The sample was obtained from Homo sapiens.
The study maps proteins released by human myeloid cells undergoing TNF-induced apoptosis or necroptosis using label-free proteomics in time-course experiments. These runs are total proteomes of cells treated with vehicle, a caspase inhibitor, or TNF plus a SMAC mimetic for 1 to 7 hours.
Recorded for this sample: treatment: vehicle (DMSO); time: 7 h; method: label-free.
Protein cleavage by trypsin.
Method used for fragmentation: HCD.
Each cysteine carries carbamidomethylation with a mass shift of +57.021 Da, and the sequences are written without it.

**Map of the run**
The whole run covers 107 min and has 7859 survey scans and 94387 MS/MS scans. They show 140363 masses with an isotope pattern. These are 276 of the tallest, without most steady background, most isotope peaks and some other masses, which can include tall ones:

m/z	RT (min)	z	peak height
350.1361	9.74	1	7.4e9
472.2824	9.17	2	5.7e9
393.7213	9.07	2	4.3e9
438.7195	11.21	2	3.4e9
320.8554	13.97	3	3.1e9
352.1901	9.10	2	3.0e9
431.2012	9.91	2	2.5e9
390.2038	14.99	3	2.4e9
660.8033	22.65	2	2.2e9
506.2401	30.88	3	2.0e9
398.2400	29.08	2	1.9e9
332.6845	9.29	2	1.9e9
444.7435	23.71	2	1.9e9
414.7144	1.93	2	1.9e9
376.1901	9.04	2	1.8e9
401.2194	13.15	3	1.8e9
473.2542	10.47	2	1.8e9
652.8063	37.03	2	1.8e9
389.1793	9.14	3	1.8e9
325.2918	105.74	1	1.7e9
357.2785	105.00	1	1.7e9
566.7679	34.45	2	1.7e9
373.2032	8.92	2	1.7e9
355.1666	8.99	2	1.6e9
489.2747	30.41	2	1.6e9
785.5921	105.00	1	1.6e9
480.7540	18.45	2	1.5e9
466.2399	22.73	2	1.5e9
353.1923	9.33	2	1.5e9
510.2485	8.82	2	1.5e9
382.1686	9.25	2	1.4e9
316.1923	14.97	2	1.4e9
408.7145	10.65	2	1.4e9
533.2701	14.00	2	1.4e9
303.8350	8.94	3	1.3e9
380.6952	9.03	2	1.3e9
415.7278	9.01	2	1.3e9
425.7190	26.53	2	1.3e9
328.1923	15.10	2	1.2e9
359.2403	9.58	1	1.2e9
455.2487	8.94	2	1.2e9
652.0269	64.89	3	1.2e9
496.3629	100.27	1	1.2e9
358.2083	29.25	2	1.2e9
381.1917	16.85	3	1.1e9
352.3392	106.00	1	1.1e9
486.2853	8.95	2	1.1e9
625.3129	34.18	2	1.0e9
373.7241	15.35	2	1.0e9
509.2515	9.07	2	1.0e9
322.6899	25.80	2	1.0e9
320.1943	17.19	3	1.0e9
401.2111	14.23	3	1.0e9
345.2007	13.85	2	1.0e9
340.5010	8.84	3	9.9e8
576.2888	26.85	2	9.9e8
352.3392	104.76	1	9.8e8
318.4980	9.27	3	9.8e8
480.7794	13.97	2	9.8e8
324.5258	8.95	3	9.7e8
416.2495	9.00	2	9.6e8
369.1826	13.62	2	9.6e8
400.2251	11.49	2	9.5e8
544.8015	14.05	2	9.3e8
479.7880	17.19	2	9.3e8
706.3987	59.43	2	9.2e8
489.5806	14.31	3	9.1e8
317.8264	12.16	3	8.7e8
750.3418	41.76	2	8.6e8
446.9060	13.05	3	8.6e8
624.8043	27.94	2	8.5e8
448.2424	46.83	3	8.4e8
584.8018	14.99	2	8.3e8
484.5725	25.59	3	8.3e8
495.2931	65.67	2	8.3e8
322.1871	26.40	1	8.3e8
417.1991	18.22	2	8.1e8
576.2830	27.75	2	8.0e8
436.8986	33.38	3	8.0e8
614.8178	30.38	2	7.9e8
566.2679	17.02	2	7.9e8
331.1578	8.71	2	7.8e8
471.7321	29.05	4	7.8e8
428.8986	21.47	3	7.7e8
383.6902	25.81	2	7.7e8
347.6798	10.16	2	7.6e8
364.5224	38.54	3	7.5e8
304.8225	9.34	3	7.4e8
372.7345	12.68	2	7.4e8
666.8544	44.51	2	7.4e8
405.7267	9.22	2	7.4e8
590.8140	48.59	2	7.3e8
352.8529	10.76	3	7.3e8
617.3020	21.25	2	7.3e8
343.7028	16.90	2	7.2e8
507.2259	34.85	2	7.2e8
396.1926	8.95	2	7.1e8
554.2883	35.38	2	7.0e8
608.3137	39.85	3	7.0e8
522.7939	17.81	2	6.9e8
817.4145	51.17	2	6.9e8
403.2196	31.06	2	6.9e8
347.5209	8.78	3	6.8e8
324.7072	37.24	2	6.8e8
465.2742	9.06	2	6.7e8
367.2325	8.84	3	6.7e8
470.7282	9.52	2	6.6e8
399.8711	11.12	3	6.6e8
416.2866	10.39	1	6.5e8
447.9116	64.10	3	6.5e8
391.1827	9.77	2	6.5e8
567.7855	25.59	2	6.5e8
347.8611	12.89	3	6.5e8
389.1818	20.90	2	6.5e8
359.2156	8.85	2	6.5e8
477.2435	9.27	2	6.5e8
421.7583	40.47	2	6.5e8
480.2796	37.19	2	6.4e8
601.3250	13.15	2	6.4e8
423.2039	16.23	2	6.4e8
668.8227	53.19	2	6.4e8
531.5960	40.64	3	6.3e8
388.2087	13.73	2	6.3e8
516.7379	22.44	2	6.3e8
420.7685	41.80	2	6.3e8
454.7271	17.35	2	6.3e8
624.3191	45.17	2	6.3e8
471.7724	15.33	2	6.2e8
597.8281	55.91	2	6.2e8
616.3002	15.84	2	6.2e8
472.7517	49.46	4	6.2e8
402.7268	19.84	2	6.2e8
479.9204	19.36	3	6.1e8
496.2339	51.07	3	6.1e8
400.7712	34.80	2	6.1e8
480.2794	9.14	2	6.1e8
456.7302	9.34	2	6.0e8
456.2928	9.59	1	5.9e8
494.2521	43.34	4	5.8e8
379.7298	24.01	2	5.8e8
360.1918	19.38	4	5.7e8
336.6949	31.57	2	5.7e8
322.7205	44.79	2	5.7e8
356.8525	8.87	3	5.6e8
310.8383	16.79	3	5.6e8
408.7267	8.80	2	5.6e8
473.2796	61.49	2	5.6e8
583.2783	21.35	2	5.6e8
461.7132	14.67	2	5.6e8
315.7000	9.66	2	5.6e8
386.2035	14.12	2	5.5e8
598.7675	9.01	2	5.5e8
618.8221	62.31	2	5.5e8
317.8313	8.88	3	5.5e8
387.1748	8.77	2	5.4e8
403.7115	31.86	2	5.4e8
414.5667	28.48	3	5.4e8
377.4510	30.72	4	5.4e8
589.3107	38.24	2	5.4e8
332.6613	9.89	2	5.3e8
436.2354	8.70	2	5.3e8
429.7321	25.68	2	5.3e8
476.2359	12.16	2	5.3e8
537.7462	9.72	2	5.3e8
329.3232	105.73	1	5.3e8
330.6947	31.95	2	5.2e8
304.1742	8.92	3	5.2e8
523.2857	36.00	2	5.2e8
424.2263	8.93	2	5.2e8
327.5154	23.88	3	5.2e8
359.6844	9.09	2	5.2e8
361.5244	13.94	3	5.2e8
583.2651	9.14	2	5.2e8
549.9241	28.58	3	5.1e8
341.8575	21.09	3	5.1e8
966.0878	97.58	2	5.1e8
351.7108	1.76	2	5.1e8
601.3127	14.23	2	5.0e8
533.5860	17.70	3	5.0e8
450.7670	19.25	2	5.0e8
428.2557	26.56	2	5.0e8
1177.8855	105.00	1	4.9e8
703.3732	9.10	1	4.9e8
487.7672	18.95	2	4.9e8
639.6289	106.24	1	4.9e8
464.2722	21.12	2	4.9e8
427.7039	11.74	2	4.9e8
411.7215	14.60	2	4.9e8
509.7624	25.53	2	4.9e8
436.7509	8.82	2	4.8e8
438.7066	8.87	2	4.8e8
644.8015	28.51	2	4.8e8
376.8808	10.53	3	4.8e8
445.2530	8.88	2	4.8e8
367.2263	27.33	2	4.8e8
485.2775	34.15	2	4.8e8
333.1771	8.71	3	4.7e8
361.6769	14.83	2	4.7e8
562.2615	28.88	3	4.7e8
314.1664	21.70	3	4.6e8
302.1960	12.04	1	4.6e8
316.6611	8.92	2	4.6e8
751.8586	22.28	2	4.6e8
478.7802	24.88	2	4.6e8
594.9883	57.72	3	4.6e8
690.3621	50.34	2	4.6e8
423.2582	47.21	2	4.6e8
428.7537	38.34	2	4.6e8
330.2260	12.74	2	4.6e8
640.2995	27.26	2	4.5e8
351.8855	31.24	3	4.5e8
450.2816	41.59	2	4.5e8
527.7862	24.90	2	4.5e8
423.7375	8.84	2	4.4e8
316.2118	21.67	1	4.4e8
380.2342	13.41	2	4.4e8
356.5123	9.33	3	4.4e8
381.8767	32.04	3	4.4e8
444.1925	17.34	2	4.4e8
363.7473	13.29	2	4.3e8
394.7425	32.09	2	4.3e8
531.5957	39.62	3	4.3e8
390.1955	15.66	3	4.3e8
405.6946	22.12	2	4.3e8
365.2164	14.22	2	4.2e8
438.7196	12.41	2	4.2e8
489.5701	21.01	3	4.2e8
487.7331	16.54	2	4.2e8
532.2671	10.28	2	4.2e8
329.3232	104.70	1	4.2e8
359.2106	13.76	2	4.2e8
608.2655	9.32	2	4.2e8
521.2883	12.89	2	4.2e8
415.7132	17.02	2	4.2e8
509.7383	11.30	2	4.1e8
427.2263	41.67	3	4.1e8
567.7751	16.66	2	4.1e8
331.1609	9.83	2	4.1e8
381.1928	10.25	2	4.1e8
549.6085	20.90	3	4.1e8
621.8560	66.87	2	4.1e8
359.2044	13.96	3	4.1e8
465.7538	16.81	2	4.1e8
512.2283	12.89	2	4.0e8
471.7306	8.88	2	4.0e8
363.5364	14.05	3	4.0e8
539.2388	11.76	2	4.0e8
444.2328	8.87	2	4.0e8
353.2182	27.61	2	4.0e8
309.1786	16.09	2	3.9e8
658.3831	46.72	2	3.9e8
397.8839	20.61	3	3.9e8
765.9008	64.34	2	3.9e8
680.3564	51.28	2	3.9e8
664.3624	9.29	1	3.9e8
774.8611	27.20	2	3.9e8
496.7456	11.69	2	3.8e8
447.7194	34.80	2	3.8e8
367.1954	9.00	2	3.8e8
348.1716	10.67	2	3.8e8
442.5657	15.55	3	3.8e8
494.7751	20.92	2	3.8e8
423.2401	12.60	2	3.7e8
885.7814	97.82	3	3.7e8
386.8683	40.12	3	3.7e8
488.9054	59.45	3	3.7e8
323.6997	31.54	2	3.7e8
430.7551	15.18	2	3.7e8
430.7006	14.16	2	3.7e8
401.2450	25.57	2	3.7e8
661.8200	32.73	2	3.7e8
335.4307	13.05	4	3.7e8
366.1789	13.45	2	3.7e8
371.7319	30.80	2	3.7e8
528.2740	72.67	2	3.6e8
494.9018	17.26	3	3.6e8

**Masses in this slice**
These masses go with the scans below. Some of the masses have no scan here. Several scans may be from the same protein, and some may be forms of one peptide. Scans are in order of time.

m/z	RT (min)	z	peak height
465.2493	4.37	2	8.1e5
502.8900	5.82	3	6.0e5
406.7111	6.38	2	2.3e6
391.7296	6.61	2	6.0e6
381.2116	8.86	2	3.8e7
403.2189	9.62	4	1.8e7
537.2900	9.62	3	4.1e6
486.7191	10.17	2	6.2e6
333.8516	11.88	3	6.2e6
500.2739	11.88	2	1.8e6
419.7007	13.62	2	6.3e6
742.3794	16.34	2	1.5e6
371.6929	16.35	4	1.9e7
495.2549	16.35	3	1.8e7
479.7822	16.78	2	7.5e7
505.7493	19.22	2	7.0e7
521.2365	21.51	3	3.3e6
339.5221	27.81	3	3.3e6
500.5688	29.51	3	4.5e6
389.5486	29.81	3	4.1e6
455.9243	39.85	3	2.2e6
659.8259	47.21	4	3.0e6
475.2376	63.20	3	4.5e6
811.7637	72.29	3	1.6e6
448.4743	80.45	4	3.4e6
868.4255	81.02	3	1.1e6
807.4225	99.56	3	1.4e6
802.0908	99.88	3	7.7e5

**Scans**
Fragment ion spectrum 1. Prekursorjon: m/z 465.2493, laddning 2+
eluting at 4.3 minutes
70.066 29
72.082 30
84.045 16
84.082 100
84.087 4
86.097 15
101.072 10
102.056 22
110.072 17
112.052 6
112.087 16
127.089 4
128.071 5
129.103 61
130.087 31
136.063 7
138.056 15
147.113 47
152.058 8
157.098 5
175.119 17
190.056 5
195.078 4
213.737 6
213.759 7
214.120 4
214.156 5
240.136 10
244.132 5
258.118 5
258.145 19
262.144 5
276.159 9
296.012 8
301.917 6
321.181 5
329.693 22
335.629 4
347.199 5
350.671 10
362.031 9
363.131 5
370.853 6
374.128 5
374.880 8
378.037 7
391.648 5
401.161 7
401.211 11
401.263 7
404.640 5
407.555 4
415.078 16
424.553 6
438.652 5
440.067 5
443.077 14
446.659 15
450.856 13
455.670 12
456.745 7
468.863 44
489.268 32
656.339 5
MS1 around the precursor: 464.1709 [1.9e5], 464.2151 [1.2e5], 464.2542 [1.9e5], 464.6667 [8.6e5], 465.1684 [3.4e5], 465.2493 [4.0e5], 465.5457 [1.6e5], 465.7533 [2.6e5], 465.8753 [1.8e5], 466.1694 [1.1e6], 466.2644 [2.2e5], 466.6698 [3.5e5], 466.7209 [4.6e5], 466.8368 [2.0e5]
Fragment assignments: no ion series assigned
Match: unassigned

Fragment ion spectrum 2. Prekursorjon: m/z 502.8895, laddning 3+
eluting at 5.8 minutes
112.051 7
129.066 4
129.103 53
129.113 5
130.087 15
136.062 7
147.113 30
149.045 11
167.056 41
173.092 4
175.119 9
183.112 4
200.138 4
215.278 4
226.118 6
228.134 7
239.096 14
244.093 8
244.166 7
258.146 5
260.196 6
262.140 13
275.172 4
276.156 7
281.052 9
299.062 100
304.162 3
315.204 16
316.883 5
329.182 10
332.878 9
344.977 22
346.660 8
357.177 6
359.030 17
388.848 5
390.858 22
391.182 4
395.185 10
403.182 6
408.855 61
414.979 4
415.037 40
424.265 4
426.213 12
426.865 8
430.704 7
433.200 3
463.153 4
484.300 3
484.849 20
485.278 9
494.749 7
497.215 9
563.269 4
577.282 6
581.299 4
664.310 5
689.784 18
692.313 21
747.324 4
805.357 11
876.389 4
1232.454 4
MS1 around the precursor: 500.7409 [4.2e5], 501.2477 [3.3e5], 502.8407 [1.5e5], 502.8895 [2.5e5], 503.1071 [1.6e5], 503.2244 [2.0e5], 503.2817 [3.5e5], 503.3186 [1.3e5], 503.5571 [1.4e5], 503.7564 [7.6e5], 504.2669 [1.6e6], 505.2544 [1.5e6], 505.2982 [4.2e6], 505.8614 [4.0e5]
Fragment assignments: y1 +K 147.113, y2 +D 262.140, y3 +E 391.182, y11++ 689.784, b2 +KA 200.138, b3 +E 329.182, y1-H2O 129.103, y1-NH3 130.087, b2-NH3 183.112, precursor-NH3+++ 497.215, imm(R) 129.113
Match: KAEEERDEEEDK
Estimated probability: 0.90
Protein: Band 4.1-like protein 3 (EPB41L3, Q9Y2J2)

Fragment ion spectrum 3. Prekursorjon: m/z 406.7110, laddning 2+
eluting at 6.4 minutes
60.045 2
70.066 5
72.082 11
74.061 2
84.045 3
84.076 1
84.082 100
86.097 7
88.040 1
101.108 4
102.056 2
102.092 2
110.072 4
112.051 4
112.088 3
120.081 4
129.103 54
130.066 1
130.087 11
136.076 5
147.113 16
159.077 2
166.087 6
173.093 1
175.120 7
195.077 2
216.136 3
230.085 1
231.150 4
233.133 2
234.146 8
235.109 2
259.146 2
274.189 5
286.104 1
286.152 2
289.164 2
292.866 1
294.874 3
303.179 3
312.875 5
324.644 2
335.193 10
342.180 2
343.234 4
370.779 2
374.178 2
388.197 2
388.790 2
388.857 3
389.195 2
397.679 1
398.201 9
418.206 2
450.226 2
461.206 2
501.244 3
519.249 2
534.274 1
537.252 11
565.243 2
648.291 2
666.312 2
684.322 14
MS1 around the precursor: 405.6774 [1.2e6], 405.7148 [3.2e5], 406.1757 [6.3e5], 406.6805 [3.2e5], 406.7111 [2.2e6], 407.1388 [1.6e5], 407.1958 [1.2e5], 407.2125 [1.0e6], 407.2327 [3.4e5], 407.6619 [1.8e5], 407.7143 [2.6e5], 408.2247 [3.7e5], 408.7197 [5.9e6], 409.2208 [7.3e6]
Fragment assignments: y1 +K 147.113, y2 +S 234.146, y3 +T 335.193, y4 +D 450.226, y5 +S 537.252, y6 +F 684.322, b6 666.312, y1-H2O 129.103, y1-NH3 130.087, y2-H2O 216.136, b2-NH3 259.146, b4-NH3 461.206, a1 101.108, precursor-NH3++ 398.201, imm(S) 60.045, imm(T) 74.061, imm(K-NH3) 84.082, imm(D) 88.040, imm(F) 120.081
Match: KFSDTSK
Estimated probability: 0.99
Protein: RRP12-like protein (RRP12, Q5JTH9)

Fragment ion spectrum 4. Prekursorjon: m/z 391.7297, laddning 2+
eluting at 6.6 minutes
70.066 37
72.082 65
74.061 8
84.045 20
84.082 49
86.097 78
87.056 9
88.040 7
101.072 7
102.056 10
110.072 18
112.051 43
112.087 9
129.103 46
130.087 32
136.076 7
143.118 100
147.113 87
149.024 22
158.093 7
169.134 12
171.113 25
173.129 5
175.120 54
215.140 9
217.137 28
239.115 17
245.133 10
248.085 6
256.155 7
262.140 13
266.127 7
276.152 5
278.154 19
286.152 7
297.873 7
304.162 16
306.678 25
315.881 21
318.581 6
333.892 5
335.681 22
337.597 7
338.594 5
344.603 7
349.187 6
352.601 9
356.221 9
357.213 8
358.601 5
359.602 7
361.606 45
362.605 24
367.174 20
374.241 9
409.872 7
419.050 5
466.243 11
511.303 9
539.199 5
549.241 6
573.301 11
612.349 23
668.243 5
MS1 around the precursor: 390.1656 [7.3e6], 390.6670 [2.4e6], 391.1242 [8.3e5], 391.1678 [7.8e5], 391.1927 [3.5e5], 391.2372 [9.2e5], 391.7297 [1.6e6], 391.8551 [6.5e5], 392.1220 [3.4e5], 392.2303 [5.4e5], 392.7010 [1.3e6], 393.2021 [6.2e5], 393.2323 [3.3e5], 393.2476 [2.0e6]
Fragment assignments: y1 +K 147.113, y3 +QV 374.241, y4 +H 511.303, y4++ 256.155, y5 +T 612.349, y5++ 306.678, b2 +AV 171.113, y1-H2O 129.103, y1-NH3 130.087, y3-NH3 357.213, a2 143.118, THQ internal 367.174, VTHQ internal 466.243, imm(V) 72.082, imm(T) 74.061, imm(Q-NH3) 84.045, imm(K-NH3) 84.082, imm(Q) 101.072, imm(H) 110.072
Match: AVTHQVK
Estimated probability: 0.85
Protein: Zinc finger CCCH domain-containing protein 15 (ZC3H15, Q8WU90)

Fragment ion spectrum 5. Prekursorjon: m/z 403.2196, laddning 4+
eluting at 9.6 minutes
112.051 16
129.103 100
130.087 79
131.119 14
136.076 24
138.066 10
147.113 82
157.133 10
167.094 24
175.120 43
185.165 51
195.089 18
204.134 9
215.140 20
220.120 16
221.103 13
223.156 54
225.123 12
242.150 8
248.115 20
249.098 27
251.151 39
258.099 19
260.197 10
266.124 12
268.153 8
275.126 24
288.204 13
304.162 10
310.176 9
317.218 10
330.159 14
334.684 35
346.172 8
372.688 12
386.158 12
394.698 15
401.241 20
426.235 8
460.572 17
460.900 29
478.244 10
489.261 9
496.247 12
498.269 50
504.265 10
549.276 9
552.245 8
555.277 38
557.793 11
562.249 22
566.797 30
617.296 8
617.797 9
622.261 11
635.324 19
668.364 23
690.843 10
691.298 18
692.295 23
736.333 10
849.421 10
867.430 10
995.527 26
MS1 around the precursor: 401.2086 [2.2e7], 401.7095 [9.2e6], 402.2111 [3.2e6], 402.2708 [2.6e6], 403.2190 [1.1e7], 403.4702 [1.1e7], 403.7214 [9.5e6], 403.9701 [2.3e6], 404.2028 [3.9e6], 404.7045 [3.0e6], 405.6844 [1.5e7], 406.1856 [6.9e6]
Fragment assignments: y1 +K 147.113, y2 +L 260.197, y8 995.527, y8++ 498.269, y9++ +H 566.797, y10++ +H 635.324, y12+++ +IQ 504.265, y1-H2O 129.103, y1-NH3 130.087, y8-H2O++ 489.261, y9-H2O++ 557.793, y11-NH3++ 690.843, a2 185.165, PDRHET internal 736.333
Match: VIQHHPDRHETLK
Estimated probability: 0.95
Protein: THO complex subunit 7 (THOC7, Q6I9Y2)

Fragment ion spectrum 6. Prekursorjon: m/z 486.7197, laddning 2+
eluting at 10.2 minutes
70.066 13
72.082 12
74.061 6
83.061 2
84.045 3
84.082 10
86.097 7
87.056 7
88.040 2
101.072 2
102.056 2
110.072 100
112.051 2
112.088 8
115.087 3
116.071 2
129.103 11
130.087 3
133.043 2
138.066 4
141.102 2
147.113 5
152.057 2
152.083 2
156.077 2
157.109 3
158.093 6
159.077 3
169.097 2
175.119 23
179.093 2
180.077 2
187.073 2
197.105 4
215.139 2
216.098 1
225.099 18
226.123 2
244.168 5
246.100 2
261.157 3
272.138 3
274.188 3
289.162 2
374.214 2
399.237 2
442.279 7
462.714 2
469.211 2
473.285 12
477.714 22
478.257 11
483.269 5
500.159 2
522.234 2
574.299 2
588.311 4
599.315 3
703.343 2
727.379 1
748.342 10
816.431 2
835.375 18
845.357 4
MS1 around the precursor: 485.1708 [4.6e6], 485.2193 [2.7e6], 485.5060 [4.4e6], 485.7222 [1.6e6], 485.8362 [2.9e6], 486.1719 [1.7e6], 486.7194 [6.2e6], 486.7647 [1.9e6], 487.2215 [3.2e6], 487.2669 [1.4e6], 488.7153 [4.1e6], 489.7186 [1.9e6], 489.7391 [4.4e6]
Fragment assignments: y1 +R 175.119, y2 +N 289.162, y4 +AL 473.285, y5 +D 588.311, y6 +C 748.342, y7 +S 835.375, b2 +HS 225.099, b4 +CD 500.159, y1-H2O 157.109, y1-NH3 158.093, y2-NH3 272.138, a2 197.105, precursor-H2O++ 477.714, DA-CO internal 159.077, DA internal 187.073, imm(L/I) 86.097, imm(N) 87.056, imm(D) 88.040, imm(H) 110.072, imm(R-NH3) 112.088, imm(C(cam)) 133.043
Match: HSCDALNR
Estimated probability: 0.99
Protein: Pyridoxal-dependent decarboxylase domain-containing protein 1 (PDXDC1, Q6P996)

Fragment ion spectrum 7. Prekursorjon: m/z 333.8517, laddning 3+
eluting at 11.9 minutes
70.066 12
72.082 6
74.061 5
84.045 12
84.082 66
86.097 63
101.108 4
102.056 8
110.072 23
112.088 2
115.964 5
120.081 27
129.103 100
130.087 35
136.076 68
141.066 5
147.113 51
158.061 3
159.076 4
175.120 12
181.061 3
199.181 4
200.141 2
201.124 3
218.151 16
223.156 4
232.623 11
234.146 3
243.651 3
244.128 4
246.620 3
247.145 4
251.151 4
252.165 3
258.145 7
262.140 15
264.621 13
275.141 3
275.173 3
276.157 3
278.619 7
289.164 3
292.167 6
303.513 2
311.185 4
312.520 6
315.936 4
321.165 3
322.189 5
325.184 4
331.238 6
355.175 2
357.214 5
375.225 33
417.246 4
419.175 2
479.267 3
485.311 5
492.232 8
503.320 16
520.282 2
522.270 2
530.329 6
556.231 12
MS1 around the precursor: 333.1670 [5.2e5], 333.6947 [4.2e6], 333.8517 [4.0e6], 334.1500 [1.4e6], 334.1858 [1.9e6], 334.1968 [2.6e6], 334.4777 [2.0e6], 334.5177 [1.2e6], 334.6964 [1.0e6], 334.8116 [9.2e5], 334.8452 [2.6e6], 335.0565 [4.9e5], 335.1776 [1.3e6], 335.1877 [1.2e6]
Fragment assignments: y1 +K 147.113, y1++ 74.061, y2 +A 218.151, y3 +I 331.238, b3 +M(ox)RD 419.175, b4 +H 556.231, b4++ 278.619, y1-H2O 129.103, y1-NH3 130.087, y2-H2O 200.141, y2-NH3 201.124, b3-CH4SO 355.175, b4-CH4SO 492.232, precursor-CH4SO+++ 312.520, imm(K-NH3) 84.082, imm(L/I) 86.097, imm(K) 101.108, imm(H) 110.072, imm(R-NH3) 112.088
Match: M(ox)RDHLIAK
Estimated probability: 0.99
Protein: Signal recognition particle receptor subunit alpha (SRPRA, P08240)

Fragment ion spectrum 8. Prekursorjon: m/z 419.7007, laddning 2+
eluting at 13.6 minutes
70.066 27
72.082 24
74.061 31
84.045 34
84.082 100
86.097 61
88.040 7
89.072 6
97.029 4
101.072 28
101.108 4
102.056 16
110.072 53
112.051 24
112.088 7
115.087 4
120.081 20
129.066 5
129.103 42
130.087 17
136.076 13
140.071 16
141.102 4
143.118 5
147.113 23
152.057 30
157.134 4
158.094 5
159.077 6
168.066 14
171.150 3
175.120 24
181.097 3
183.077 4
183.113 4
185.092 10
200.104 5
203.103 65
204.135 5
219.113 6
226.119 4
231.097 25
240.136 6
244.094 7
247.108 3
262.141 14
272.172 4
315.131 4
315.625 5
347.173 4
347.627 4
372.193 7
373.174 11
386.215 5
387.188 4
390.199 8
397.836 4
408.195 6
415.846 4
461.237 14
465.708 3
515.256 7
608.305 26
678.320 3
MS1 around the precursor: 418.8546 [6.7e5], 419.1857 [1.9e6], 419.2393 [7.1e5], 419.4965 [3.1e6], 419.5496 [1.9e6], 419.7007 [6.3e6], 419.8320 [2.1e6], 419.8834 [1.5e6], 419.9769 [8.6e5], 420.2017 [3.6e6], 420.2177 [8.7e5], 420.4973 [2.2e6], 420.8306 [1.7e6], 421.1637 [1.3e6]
Fragment assignments: y1 +K 147.113, y2 +D 262.141, y3 +Q 390.199, y4 +A 461.237, y5 +F 608.305, b2 +TE 231.097, y1-H2O 129.103, y1-NH3 130.087, y3-H2O 372.193, y3-NH3 373.174, a1 74.061, a2 203.103, AQD internal 315.131, FAQ internal 347.173, imm(E-H2O) 84.045, imm(K-NH3) 84.082, imm(D) 88.040, imm(Q) 101.072, imm(K) 101.108, imm(E) 102.056, imm(F) 120.081
Match: TEFAQDK
Estimated probability: 0.99
Protein: tRNA (adenine(58)-N(1))-methyltransferase non-catalytic subunit TRM6 (TRMT6, Q9UJA5)

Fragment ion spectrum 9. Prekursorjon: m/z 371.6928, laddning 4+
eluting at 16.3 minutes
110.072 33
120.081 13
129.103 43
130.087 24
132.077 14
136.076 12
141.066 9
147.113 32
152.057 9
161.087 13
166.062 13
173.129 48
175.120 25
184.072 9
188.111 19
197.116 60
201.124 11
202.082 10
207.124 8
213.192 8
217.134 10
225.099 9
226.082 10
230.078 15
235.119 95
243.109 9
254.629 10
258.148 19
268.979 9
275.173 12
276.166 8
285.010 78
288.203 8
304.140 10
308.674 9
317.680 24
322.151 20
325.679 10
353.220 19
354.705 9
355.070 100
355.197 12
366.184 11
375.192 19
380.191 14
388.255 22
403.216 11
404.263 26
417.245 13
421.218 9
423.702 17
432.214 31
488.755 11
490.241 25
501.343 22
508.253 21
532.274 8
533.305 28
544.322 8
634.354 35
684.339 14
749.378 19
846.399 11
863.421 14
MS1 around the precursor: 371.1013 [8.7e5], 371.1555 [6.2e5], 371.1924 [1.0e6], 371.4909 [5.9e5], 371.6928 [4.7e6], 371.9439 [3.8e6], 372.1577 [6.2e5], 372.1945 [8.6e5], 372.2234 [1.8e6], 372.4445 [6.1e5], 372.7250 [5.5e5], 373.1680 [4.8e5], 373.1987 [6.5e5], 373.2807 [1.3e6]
Fragment assignments: y1 +K 147.113, y3 +TR 404.263, y4 +E 533.305, y5 +T 634.354, y5++ 317.680, y6 +D 749.378, y6++ 375.192, y7 +N 863.421, y7++ 432.214, y8++ +L 488.755, y9++ +S 532.274, b2 +PH 235.119, b3 +S 322.151, b4 +V 421.218, b5 +S 508.253, b5++ 254.629, y1-H2O 129.103, y1-NH3 130.087, y4-H2O++ 258.148, y5-H2O++ 308.674, y6-H2O++ 366.184, y7-NH3 846.399, y7-NH3++ 423.702, b3-H2O 304.140, b5-H2O 490.241, a2 207.124, SL-CO internal 173.129, SL internal 201.124, ND-CO internal 202.082, HS internal 225.099, ND internal 230.078, imm(H) 110.072
Match: PHSVSLNDTETRK
Estimated probability: 0.99
Protein: Vesicle-associated membrane protein-associated protein A (VAPA, Q9P0L0)

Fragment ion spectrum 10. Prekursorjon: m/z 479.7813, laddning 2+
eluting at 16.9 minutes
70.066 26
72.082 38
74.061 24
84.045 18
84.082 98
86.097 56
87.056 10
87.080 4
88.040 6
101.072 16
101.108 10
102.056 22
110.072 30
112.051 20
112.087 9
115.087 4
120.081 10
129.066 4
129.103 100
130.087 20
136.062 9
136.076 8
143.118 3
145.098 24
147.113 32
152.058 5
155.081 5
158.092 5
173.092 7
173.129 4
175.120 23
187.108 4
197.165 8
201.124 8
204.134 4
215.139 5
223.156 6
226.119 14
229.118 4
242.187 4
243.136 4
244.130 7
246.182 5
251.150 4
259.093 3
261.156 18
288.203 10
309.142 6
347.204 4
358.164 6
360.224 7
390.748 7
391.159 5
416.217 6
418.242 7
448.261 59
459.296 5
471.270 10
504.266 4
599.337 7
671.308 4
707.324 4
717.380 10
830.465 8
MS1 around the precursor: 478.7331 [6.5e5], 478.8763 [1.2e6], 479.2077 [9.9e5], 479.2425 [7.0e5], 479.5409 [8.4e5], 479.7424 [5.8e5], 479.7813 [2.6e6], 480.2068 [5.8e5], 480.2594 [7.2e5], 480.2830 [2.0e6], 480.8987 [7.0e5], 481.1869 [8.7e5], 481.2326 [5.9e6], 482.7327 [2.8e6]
Fragment assignments: y1 +K 147.113, y2 +N 261.156, y3 +V 360.224, y4 +V 459.296, y6 +EE 717.380, y7 +L 830.465, b2 +KL 242.187, b5 +EEV 599.337, y1-H2O 129.103, y1-NH3 130.087, y2-NH3 244.130, a1 101.108, precursor-NH3++ 471.270, EEV internal 358.164, imm(V) 72.082, imm(E-H2O) 84.045, imm(K-NH3) 84.082, imm(L/I) 86.097, imm(N) 87.056, imm(E) 102.056
Match: KLEEVVNK
Estimated probability: 0.99
Protein: Zinc finger CCCH domain-containing protein 15 (ZC3H15, Q8WU90)

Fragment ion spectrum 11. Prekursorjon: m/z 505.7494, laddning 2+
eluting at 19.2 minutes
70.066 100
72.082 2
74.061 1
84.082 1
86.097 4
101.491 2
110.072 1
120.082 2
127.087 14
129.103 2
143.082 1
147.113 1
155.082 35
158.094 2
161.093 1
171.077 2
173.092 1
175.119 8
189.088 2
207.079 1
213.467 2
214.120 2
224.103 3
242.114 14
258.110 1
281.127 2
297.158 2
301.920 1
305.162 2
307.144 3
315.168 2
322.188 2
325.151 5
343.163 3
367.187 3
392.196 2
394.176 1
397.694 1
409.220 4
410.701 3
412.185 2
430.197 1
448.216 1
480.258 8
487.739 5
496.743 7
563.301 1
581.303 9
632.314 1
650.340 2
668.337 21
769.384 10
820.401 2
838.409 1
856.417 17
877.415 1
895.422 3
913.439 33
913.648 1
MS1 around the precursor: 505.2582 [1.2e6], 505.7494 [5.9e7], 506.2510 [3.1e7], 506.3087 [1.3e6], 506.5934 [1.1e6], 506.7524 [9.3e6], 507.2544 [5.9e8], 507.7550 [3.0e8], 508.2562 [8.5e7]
Fragment assignments: y1 +R 175.119, y2 +F 322.188, y3 +S 409.220, y4 +A 480.258, y5 +T 581.303, y6 +S 668.337, y7 +T 769.384, y8 +S 856.417, y9 +G 913.439, b2 +PG 155.082, b3 +S 242.114, b4 +T 343.163, b5 +S 430.197, y1-NH3 158.094, y2-NH3 305.162, y3-NH3 392.196, y8-H2O 838.409, y9-H2O 895.422, y9-H2O++ 448.216, b3-H2O 224.103, b4-H2O 325.151, b5-H2O 412.185, a2 127.087, a3 214.120, a4 315.168, precursor-H2O++ 496.743, ST-CO internal 161.093, ST-H2O internal 171.077, TA internal 173.092, ST internal 189.088, imm(P) 70.066, imm(T) 74.061, imm(F) 120.082
Match: PGSTSTASFR
Estimated probability: 0.99
Protein: Vesicle-associated membrane protein-associated protein A (VAPA, Q9P0L0)

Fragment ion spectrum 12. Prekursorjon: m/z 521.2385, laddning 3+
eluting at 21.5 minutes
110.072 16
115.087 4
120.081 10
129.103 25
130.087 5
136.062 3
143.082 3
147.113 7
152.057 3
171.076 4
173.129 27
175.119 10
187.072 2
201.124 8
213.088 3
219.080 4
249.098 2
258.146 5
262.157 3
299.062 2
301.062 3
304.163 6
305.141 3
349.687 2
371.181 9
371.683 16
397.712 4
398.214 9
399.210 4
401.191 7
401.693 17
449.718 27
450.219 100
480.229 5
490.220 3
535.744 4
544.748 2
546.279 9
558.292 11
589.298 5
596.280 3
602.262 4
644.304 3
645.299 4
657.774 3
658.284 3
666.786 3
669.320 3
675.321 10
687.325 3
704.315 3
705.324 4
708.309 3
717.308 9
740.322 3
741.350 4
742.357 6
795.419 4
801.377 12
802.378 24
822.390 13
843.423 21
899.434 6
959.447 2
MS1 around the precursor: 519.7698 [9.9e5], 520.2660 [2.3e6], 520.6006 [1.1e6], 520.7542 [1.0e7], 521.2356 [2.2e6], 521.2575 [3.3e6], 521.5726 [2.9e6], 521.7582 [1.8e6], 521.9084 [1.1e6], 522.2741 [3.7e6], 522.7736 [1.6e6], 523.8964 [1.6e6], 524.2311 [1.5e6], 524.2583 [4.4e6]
Fragment assignments: y1 +R 175.119, y3 +HS 399.210, y4 +F 546.279, y5 +E 675.321, y6 +F 822.390, y7 +H 959.447, y7++ 480.229, y8++ +E 544.748, y9++ +D 602.262, y10++ +E 666.786, y11++ +T 717.308, b6 740.322, y8-H2O++ 535.744, y10-H2O++ 657.774, y11-H2O++ 708.309, imm(H) 110.072, imm(F) 120.081
Match: KTEDEHFEFHSR
Estimated probability: 0.99
Protein: Targeting protein for Xklp2 (TPX2, Q9ULW0)

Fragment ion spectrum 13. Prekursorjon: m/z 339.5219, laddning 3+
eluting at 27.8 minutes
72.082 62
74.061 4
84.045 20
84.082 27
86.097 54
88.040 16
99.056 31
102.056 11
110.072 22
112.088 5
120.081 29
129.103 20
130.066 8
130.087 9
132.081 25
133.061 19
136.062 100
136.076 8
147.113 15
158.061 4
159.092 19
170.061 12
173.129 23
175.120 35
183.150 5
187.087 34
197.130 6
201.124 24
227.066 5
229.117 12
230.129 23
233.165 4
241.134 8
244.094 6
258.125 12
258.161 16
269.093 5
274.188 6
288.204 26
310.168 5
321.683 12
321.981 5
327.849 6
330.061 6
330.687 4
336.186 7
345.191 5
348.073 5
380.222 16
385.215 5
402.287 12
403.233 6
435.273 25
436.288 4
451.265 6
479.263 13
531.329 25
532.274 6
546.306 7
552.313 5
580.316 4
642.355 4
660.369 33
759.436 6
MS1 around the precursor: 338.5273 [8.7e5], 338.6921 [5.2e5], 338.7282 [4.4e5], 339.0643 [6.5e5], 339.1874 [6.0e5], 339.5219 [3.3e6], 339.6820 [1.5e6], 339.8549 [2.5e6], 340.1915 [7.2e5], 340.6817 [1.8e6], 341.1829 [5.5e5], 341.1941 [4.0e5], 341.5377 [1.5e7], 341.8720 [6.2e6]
Fragment assignments: y1 +K 147.113, y1++ 74.061, y3 +VR 402.287, y4 +E 531.329, y5 +E 660.369, y5++ 330.687, y6 +V 759.436, y6++ 380.222, b2 +AW 258.125, y1-H2O 129.103, y1-NH3 130.087, y5-H2O 642.355, y5-H2O++ 321.683, a2 230.129, imm(V) 72.082, imm(E-H2O) 84.045, imm(K-NH3) 84.082, imm(E) 102.056, imm(R-NH3) 112.088, imm(W) 159.092
Match: AWVEEVRK
Estimated probability: 0.99
Protein: Nucleolar protein 10 (NOL10, Q9BSC4)

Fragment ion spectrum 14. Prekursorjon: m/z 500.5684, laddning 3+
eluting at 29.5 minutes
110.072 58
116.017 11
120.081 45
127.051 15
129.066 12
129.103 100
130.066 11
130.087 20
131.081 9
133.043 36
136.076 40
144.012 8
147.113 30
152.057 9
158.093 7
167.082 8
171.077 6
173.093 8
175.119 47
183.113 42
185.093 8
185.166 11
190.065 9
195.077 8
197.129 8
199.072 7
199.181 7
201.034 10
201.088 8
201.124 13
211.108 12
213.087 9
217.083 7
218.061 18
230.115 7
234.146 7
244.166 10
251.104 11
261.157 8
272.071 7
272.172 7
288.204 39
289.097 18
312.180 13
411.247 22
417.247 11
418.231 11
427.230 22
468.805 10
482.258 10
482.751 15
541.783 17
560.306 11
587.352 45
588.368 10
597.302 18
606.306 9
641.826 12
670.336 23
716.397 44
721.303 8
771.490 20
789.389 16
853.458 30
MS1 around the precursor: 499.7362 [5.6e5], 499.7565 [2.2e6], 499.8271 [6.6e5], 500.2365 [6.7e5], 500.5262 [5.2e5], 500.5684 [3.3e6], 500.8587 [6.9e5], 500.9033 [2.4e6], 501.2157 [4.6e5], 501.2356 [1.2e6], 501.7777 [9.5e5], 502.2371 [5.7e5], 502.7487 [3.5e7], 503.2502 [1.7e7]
Fragment assignments: y1 +R 175.119, y2 +L 288.204, y3 +E 417.247, y5 +GL 587.352, y6 +E 716.397, y7 +H 853.458, y7++ 427.230, y9++ +TQ 541.783, y10++ +E 606.306, y11++ +A 641.826, y12++ +G 670.336, b2 +CG 218.061, b3 +A 289.097, y1-NH3 158.093, y8-H2O++ 482.258, y8-NH3++ 482.751, y10-H2O++ 597.302, a1 133.043, a2 190.065, GA internal 129.066, AE-CO internal 173.093, AE internal 201.088, TQ internal 230.115, imm(H) 110.072
Match: CGAETQHEGLELR
Estimated probability: 0.99
Protein: Guanine nucleotide-exchange factor SEC12 (PREB, Q9HCU5)

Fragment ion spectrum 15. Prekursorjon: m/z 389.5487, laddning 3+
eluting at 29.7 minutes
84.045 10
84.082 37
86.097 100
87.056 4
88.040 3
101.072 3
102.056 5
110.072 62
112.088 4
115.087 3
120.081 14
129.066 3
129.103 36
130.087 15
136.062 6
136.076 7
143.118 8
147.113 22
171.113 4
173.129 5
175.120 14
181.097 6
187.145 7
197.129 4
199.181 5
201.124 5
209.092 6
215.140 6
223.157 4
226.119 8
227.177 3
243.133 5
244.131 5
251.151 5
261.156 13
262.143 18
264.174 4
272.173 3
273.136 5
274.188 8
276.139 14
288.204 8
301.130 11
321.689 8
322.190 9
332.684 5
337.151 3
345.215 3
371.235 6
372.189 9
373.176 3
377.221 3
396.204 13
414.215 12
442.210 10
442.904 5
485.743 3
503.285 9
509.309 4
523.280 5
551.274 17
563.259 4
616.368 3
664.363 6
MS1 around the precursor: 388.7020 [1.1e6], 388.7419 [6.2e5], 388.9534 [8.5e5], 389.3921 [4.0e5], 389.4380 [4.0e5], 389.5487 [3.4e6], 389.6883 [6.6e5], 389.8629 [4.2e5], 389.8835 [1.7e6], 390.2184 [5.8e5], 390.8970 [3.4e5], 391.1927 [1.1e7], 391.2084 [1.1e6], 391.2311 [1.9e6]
Fragment assignments: y1 +K 147.113, y2 +N 261.156, y4 +IE 503.285, y5 +I 616.368, y6++ +H 377.221, b2 +HY 301.130, b3 +L 414.215, b4 +H 551.274, b4++ 276.139, b5 +I 664.363, b5++ 332.684, y1-H2O 129.103, y1-NH3 130.087, y2-NH3 244.131, y3-H2O 372.189, y3-NH3 373.176, b3-H2O 396.204, a2 273.136, a4 523.280, II-CO internal 199.181, IE-CO internal 215.140, LH-CO internal 223.157, II internal 227.177, IE internal 243.133, LH internal 251.151, imm(E-H2O) 84.045, imm(K-NH3) 84.082, imm(L/I) 86.097, imm(N) 87.056, imm(E) 102.056, imm(H) 110.072, imm(Y) 136.076
Match: HYLHIIENK
Estimated probability: 0.99
Protein: Phenylalanine--tRNA ligase beta subunit (FARSB, Q9NSD9)

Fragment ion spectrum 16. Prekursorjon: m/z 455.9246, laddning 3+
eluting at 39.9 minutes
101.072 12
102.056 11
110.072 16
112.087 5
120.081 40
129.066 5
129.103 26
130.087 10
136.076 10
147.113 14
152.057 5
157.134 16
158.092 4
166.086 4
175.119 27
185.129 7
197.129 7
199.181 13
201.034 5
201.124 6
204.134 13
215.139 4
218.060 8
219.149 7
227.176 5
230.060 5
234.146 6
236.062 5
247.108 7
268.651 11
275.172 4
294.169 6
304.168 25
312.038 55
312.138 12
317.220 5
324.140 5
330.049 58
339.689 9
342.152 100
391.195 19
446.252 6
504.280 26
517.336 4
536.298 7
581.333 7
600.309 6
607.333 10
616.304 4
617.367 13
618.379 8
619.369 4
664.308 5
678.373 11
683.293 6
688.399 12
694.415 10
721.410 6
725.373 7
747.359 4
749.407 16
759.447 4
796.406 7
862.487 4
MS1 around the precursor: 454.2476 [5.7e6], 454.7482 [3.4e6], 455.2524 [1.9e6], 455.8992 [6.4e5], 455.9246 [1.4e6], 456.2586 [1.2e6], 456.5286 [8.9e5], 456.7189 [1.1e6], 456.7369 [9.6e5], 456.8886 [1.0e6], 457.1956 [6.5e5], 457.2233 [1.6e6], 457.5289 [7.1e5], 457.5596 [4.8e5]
Fragment assignments: y1 +R 175.119, y3 +SE 391.195, y4 +L 504.280, y5 +L 617.367, y6 +A 688.399, y7 +A 759.447, b2 +RH 294.169, b4 +LE 536.298, b4++ 268.651, b5 +A 607.333, b5++ 304.168, b6 +A 678.373, b6++ 339.689, b7 +A 749.407, b8 +L 862.487, y1-NH3 158.092, a7 721.410, imm(E) 102.056, imm(H) 110.072, imm(R-NH3) 112.087
Match: RHLEAAALLSER
Estimated probability: 0.99
Protein: tRNA (adenine(58)-N(1))-methyltransferase non-catalytic subunit TRM6 (TRMT6, Q9UJA5)

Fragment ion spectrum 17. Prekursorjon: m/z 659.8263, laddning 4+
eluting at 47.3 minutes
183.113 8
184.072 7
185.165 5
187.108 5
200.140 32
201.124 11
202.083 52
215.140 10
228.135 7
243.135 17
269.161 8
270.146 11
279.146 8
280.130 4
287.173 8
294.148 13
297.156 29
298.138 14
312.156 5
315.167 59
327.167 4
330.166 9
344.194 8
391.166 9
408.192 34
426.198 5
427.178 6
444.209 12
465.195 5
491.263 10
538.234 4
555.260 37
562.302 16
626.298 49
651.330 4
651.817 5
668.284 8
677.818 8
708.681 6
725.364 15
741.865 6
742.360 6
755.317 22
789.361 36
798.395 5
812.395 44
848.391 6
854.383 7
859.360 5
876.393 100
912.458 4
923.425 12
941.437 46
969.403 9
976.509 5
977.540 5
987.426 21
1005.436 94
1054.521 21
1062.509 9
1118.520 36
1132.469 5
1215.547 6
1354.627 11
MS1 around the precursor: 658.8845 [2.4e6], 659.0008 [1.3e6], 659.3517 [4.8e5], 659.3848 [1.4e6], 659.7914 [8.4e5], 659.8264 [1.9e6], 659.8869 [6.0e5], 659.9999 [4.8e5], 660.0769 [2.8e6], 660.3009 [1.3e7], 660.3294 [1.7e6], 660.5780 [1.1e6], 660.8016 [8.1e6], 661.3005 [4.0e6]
Fragment assignments: y12 1354.627, y12++ 677.818, y13++ +K 741.865, y16++ +EVI 912.458, y17+++ +Q 651.330, y19++ +GD 1062.509, y19+++ 708.681, b2 +NI 228.135, b7-NH3 668.284, a2 200.140, a3 315.167, y13++ isotope 742.360
Match: NIDGIGDQEVIKPENGEHQDSTLK
Estimated probability: 0.90
Protein: Putative E3 ubiquitin-protein ligase UBR7 (UBR7, Q8N806)
Probable second peptide in the scan: NSLESYAFNM(ox)K [z=2] - b2 202.083, y2 294.148, y3 408.192, b4 444.209, y4 555.260, y5 626.298, y6 789.361, y7 876.393, y8 1005.436, y9 1118.520

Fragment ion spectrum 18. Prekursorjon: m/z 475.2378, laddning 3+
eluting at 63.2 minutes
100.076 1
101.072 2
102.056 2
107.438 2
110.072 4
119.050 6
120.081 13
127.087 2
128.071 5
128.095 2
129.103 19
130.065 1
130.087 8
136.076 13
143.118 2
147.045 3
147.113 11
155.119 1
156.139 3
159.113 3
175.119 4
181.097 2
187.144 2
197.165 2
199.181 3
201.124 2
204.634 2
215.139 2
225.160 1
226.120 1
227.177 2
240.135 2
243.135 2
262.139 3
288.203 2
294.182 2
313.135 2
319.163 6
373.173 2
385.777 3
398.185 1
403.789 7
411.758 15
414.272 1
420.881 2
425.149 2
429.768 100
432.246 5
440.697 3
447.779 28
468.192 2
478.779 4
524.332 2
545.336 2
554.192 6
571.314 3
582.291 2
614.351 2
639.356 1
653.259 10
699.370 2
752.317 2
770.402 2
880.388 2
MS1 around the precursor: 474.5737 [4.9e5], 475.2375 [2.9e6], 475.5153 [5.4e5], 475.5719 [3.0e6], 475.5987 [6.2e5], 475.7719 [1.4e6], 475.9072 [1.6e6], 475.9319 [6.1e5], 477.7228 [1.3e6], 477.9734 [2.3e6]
Fragment assignments: y1 +K 147.113, y2 +D 262.139, y3 +G 319.163, y4 +L 432.246, y5 +I 545.336, y1-H2O 129.103, y1-NH3 130.087, b2-NH3 225.160, imm(Q) 101.072, imm(E) 102.056
Match: KLEEVVQILGDK with an iron(III) ion in place of three protons (+52.911 Da); the site is not settled
Estimated probability: 0.40
Protein: Inosine triphosphate pyrophosphatase (ITPA, Q9BY32), if the peptide is right

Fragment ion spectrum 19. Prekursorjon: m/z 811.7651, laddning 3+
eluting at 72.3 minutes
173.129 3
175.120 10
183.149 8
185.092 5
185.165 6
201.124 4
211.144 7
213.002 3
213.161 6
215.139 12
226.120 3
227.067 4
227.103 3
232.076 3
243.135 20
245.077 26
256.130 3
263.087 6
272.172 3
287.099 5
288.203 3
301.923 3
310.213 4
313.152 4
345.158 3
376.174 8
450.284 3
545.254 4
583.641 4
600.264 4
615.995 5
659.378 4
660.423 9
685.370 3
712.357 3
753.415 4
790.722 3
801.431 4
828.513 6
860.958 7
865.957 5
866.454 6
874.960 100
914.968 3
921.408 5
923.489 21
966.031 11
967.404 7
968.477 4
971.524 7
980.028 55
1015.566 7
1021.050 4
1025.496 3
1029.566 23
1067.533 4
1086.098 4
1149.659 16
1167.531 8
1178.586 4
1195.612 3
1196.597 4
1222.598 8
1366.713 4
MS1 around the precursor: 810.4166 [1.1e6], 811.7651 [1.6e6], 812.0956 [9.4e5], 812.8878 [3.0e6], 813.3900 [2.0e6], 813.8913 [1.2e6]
Fragment assignments: y2 +ED 263.087, y3 +L 376.174, b4 450.284, b6 +PL 660.423, b8 +PA 828.513, b11 +PSH 1149.659, b13++ +PA 659.378, b15++ +ST 753.415, b17++ +NE 874.960, b18++ +P 923.489, b19++ +I 980.028, b20++ +V 1029.566, b21++ +L 1086.098, y2-H2O 245.077, b16-H2O++ 801.431, b17-H2O++ 865.957, b17-NH3++ 866.454, b18-NH3++ 914.968, b19-NH3++ 971.524, b20-NH3++ 1021.050, PL-CO internal 183.149, PS internal 185.092, IV-CO internal 185.165, PL internal 211.144, IV internal 213.161, LE-CO internal 215.139, EP internal 227.103, LE internal 243.135, APS internal 256.130, VPL internal 310.213, PASTNE internal 600.264
Match: RPPVPLPAPSHPASTNEPIVLED
Estimated probability: 0.99
Protein: Metastasis-associated protein MTA2 (MTA2, O94776)

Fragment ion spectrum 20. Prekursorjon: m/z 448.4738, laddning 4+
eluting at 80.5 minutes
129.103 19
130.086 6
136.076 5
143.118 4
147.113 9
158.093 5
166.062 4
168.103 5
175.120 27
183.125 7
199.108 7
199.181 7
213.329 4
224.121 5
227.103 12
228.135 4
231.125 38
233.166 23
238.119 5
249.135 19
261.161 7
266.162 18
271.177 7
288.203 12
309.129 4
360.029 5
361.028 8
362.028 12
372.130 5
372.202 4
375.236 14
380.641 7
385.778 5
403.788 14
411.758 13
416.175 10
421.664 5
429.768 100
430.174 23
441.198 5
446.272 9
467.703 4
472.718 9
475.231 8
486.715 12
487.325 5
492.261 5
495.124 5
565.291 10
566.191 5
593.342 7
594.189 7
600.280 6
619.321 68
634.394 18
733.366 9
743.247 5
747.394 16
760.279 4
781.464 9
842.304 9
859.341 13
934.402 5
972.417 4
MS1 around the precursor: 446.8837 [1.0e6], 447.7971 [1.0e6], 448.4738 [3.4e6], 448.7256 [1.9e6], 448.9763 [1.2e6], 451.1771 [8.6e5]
Fragment assignments: y1 +R 175.120, y2 +L 288.203, y3 +S 375.236, y4 +A 446.272, y5 +F 593.342, b2 +KH 266.162, b4 +PE 492.261, y1-NH3 158.093, y2-NH3 271.177, b2-NH3 249.135, b4-NH3 475.231, b4-NH3++ 238.119
Match: KHPEVDVLINFASLR, carrying an iron(III) ion in place of three protons (+52.911 Da) at an undetermined site
Estimated probability: 0.90
Protein: ATP-citrate synthase (ACLY, P53396)

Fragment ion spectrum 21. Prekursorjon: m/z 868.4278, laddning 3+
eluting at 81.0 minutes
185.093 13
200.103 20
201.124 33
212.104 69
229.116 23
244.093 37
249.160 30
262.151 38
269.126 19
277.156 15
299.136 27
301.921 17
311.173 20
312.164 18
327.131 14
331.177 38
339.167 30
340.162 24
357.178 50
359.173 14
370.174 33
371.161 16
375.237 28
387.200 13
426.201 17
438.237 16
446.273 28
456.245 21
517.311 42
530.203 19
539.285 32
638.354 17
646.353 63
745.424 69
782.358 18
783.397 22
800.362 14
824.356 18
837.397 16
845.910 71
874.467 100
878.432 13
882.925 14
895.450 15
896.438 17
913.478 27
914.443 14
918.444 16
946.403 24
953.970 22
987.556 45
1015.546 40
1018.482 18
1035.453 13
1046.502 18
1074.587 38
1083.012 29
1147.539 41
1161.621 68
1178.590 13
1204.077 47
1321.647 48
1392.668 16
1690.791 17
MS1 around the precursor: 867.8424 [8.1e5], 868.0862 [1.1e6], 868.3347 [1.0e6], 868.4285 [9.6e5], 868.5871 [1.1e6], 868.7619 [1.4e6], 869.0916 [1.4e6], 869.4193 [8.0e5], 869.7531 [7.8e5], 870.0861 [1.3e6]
Fragment assignments: y2 +SR 262.151, y3 +I 375.237, y4 +A 446.273, y5 +A 517.311, y6 +E 646.353, y7 +V 745.424, y8 +E 874.467, y9 +L 987.556, y10 +S 1074.587, y11 +S 1161.621, y12 +C 1321.647, y16++ 845.910, b2 +EN 244.093, b3 +L 357.178, b4 +V 456.245, y16-NH3++ 837.397, b3-H2O 339.167, b4-H2O 438.237, b8-H2O 895.450, b8-NH3 896.438, PS internal 185.093, SI internal 201.124, PSN internal 299.136, PSNA internal 370.174, PSNAC internal 530.203
Match: ENLVEQSIPSNACSSLEVEAAISR
Estimated probability: 0.99
Protein: Targeting protein for Xklp2 (TPX2, Q9ULW0)

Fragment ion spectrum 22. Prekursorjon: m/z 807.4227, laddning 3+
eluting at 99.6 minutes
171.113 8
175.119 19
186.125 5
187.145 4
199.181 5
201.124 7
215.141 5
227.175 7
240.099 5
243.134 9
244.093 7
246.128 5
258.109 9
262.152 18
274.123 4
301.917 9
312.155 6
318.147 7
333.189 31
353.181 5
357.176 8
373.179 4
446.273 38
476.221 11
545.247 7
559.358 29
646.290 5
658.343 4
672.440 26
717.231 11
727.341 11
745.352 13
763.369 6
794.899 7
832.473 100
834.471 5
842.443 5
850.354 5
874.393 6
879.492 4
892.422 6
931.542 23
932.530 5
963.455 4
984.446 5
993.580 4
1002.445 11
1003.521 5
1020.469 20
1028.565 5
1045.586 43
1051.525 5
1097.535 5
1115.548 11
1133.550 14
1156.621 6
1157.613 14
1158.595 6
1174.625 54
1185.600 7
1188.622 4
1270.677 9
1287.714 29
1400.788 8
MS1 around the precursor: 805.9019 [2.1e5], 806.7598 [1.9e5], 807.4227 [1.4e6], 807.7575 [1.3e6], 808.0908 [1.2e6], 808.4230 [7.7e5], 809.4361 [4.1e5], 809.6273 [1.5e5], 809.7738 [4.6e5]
Fragment assignments: y1 +R 175.119, y2 +S 262.152, y3 +A 333.189, y4 +L 446.273, y5 +L 559.358, y6 +L 672.440, y7 +C 832.473, y8 +V 931.542, y9 +N 1045.586, y10 +E 1174.625, y11 +L 1287.714, y12 +L 1400.788, b2 +GL 171.113, b3 +M(ox) 318.147, b5 +GT 476.221, b8 +STV 763.369, b10 +EQ 1020.469, b11 +L 1133.550, y9-NH3 1028.565, y10-H2O 1156.621, y11-NH3 1270.677, b7-H2O 646.290, b8-H2O 745.352, b9-H2O 874.393, b11-H2O 1115.548, LL-CO internal 199.181, TV internal 201.124, LE-CO internal 215.141, LL internal 227.175, EQ-H2O internal 240.099, LE internal 243.134, EN internal 244.093, CL-CO internal 246.128, EQ internal 258.109, CL internal 274.123, VEQ internal 357.176
Match: GLM(ox)GTSTVEQLLENVCLLLASR
Estimated probability: 0.99
Protein: RRP12-like protein (RRP12, Q5JTH9)

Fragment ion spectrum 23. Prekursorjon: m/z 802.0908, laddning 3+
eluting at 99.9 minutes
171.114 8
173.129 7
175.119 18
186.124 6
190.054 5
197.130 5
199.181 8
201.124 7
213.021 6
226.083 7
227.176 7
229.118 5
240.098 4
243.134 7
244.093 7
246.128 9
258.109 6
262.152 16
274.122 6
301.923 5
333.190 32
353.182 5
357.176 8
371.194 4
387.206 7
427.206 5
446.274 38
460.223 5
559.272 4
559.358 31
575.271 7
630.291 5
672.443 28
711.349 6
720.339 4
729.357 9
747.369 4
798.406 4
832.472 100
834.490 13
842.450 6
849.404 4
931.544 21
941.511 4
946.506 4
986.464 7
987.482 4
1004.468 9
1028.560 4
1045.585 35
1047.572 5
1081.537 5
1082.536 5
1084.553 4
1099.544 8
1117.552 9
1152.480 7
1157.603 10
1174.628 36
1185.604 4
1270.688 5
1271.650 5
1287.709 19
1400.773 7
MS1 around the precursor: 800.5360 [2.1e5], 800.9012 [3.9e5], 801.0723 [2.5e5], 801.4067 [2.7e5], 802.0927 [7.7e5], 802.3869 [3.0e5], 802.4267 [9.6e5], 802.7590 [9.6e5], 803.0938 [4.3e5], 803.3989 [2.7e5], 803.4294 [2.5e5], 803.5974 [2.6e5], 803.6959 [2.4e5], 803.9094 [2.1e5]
Relative to scan 22, this peptide measures about 16.00 Da lighter. The peaks in common include that scan's y4, y5, y6, y7, y8, y9, y10 and y11. Shifted by that mass: scan 22's b5 to 460.223, b8 to 747.369, b10 to 1004.468, b11 to 1117.552.
Fragment assignments: y1 +R 175.119, y2 +S 262.152, y3 +A 333.190, y4 +L 446.274, y5 +L 559.358, y6 +L 672.443, y7 +C 832.472, y8 +V 931.544, y9 +N 1045.585, y10 +E 1174.628, y11 +L 1287.709, b2 +GL 171.114, b5 +MGT 460.223, b8 +STV 747.369, b10 +EQ 1004.468, b11 +L 1117.552, y9-NH3 1028.560, y10-NH3 1157.603, y11-NH3 1270.688, b7-H2O 630.291, b8-H2O 729.357, b10-H2O 986.464, b11-H2O 1099.544, TV-CO internal 173.129, LL-CO internal 199.181, TV internal 201.124, EN-H2O internal 226.083, LL internal 227.176, VE internal 229.118, EQ-H2O internal 240.098, LE internal 243.134, EN internal 244.093, CL-CO internal 246.128, EQ internal 258.109, CL internal 274.122, EQL-H2O internal 353.182, VEQ internal 357.176, EQL internal 371.194, CLL internal 387.206
Match: GLMGTSTVEQLLENVCLLLASR
Estimated probability: 0.99
Protein: RRP12-like protein (RRP12, Q5JTH9)

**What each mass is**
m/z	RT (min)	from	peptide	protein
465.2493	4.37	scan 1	unassigned	-
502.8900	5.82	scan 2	KAEEERDEEEDK	EPB41L3
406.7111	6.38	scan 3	KFSDTSK	RRP12
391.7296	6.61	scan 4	AVTHQVK	ZC3H15
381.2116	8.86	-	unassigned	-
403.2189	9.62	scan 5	VIQHHPDRHETLK	THOC7
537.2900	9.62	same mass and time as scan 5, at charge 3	VIQHHPDRHETLK	THOC7
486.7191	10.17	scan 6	HSCDALNR	PDXDC1
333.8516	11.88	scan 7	M(ox)RDHLIAK	SRPRA
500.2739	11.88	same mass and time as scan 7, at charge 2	M(ox)RDHLIAK	SRPRA
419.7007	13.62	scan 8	TEFAQDK	TRMT6
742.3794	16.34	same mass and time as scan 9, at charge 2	PHSVSLNDTETRK	VAPA
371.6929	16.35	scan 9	PHSVSLNDTETRK	VAPA
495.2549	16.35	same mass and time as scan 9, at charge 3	PHSVSLNDTETRK	VAPA
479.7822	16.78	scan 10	KLEEVVNK	ZC3H15
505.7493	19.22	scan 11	PGSTSTASFR	VAPA
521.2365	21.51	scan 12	KTEDEHFEFHSR	TPX2
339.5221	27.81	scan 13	AWVEEVRK	NOL10
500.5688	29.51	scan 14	CGAETQHEGLELR	PREB
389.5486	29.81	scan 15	HYLHIIENK	FARSB
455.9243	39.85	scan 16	RHLEAAALLSER	TRMT6
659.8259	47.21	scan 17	NIDGIGDQEVIKPENGEHQDSTLK	UBR7
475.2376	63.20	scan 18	KLEEVVQILGDK and an iron(III) ion in place of three protons (+52.911 Da), position not fixed by the fragments (only a guess)	ITPA, if the peptide is right
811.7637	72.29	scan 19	RPPVPLPAPSHPASTNEPIVLED	MTA2
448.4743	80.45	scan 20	KHPEVDVLINFASLR with an iron(III) ion in place of three protons (+52.911 Da) (unlocalised)	ACLY
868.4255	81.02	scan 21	ENLVEQSIPSNACSSLEVEAAISR	TPX2
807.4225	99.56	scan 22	GLM(ox)GTSTVEQLLENVCLLLASR	RRP12
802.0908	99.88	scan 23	GLMGTSTVEQLLENVCLLLASR	RRP12

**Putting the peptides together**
- Scans 3, 22 and 23: 2 peptides of RRP12-like protein (RRP12, Q5JTH9). These scans cover residues 186-192 and 933-954 of its 1297 residues.
- Scans 4 and 10: 2 peptides of Zinc finger CCCH domain-containing protein 15 (ZC3H15, Q8WU90). These scans cover residues 45-51 and 157-164 of its 426 residues.
- Scans 8 and 16: 2 peptides of tRNA (adenine(58)-N(1))-methyltransferase non-catalytic subunit TRM6 (TRMT6, Q9UJA5). These scans cover residues 139-145 and 356-367 of its 497 residues.
- Scans 9 and 11: 2 peptides of Vesicle-associated membrane protein-associated protein A (VAPA, Q9P0L0). These scans cover residues 162-174 and 212-221 of its 249 residues.
- Scans 12 and 21: 2 peptides of Targeting protein for Xklp2 (TPX2, Q9ULW0). These scans cover residues 88-111 and 449-460 of its 747 residues.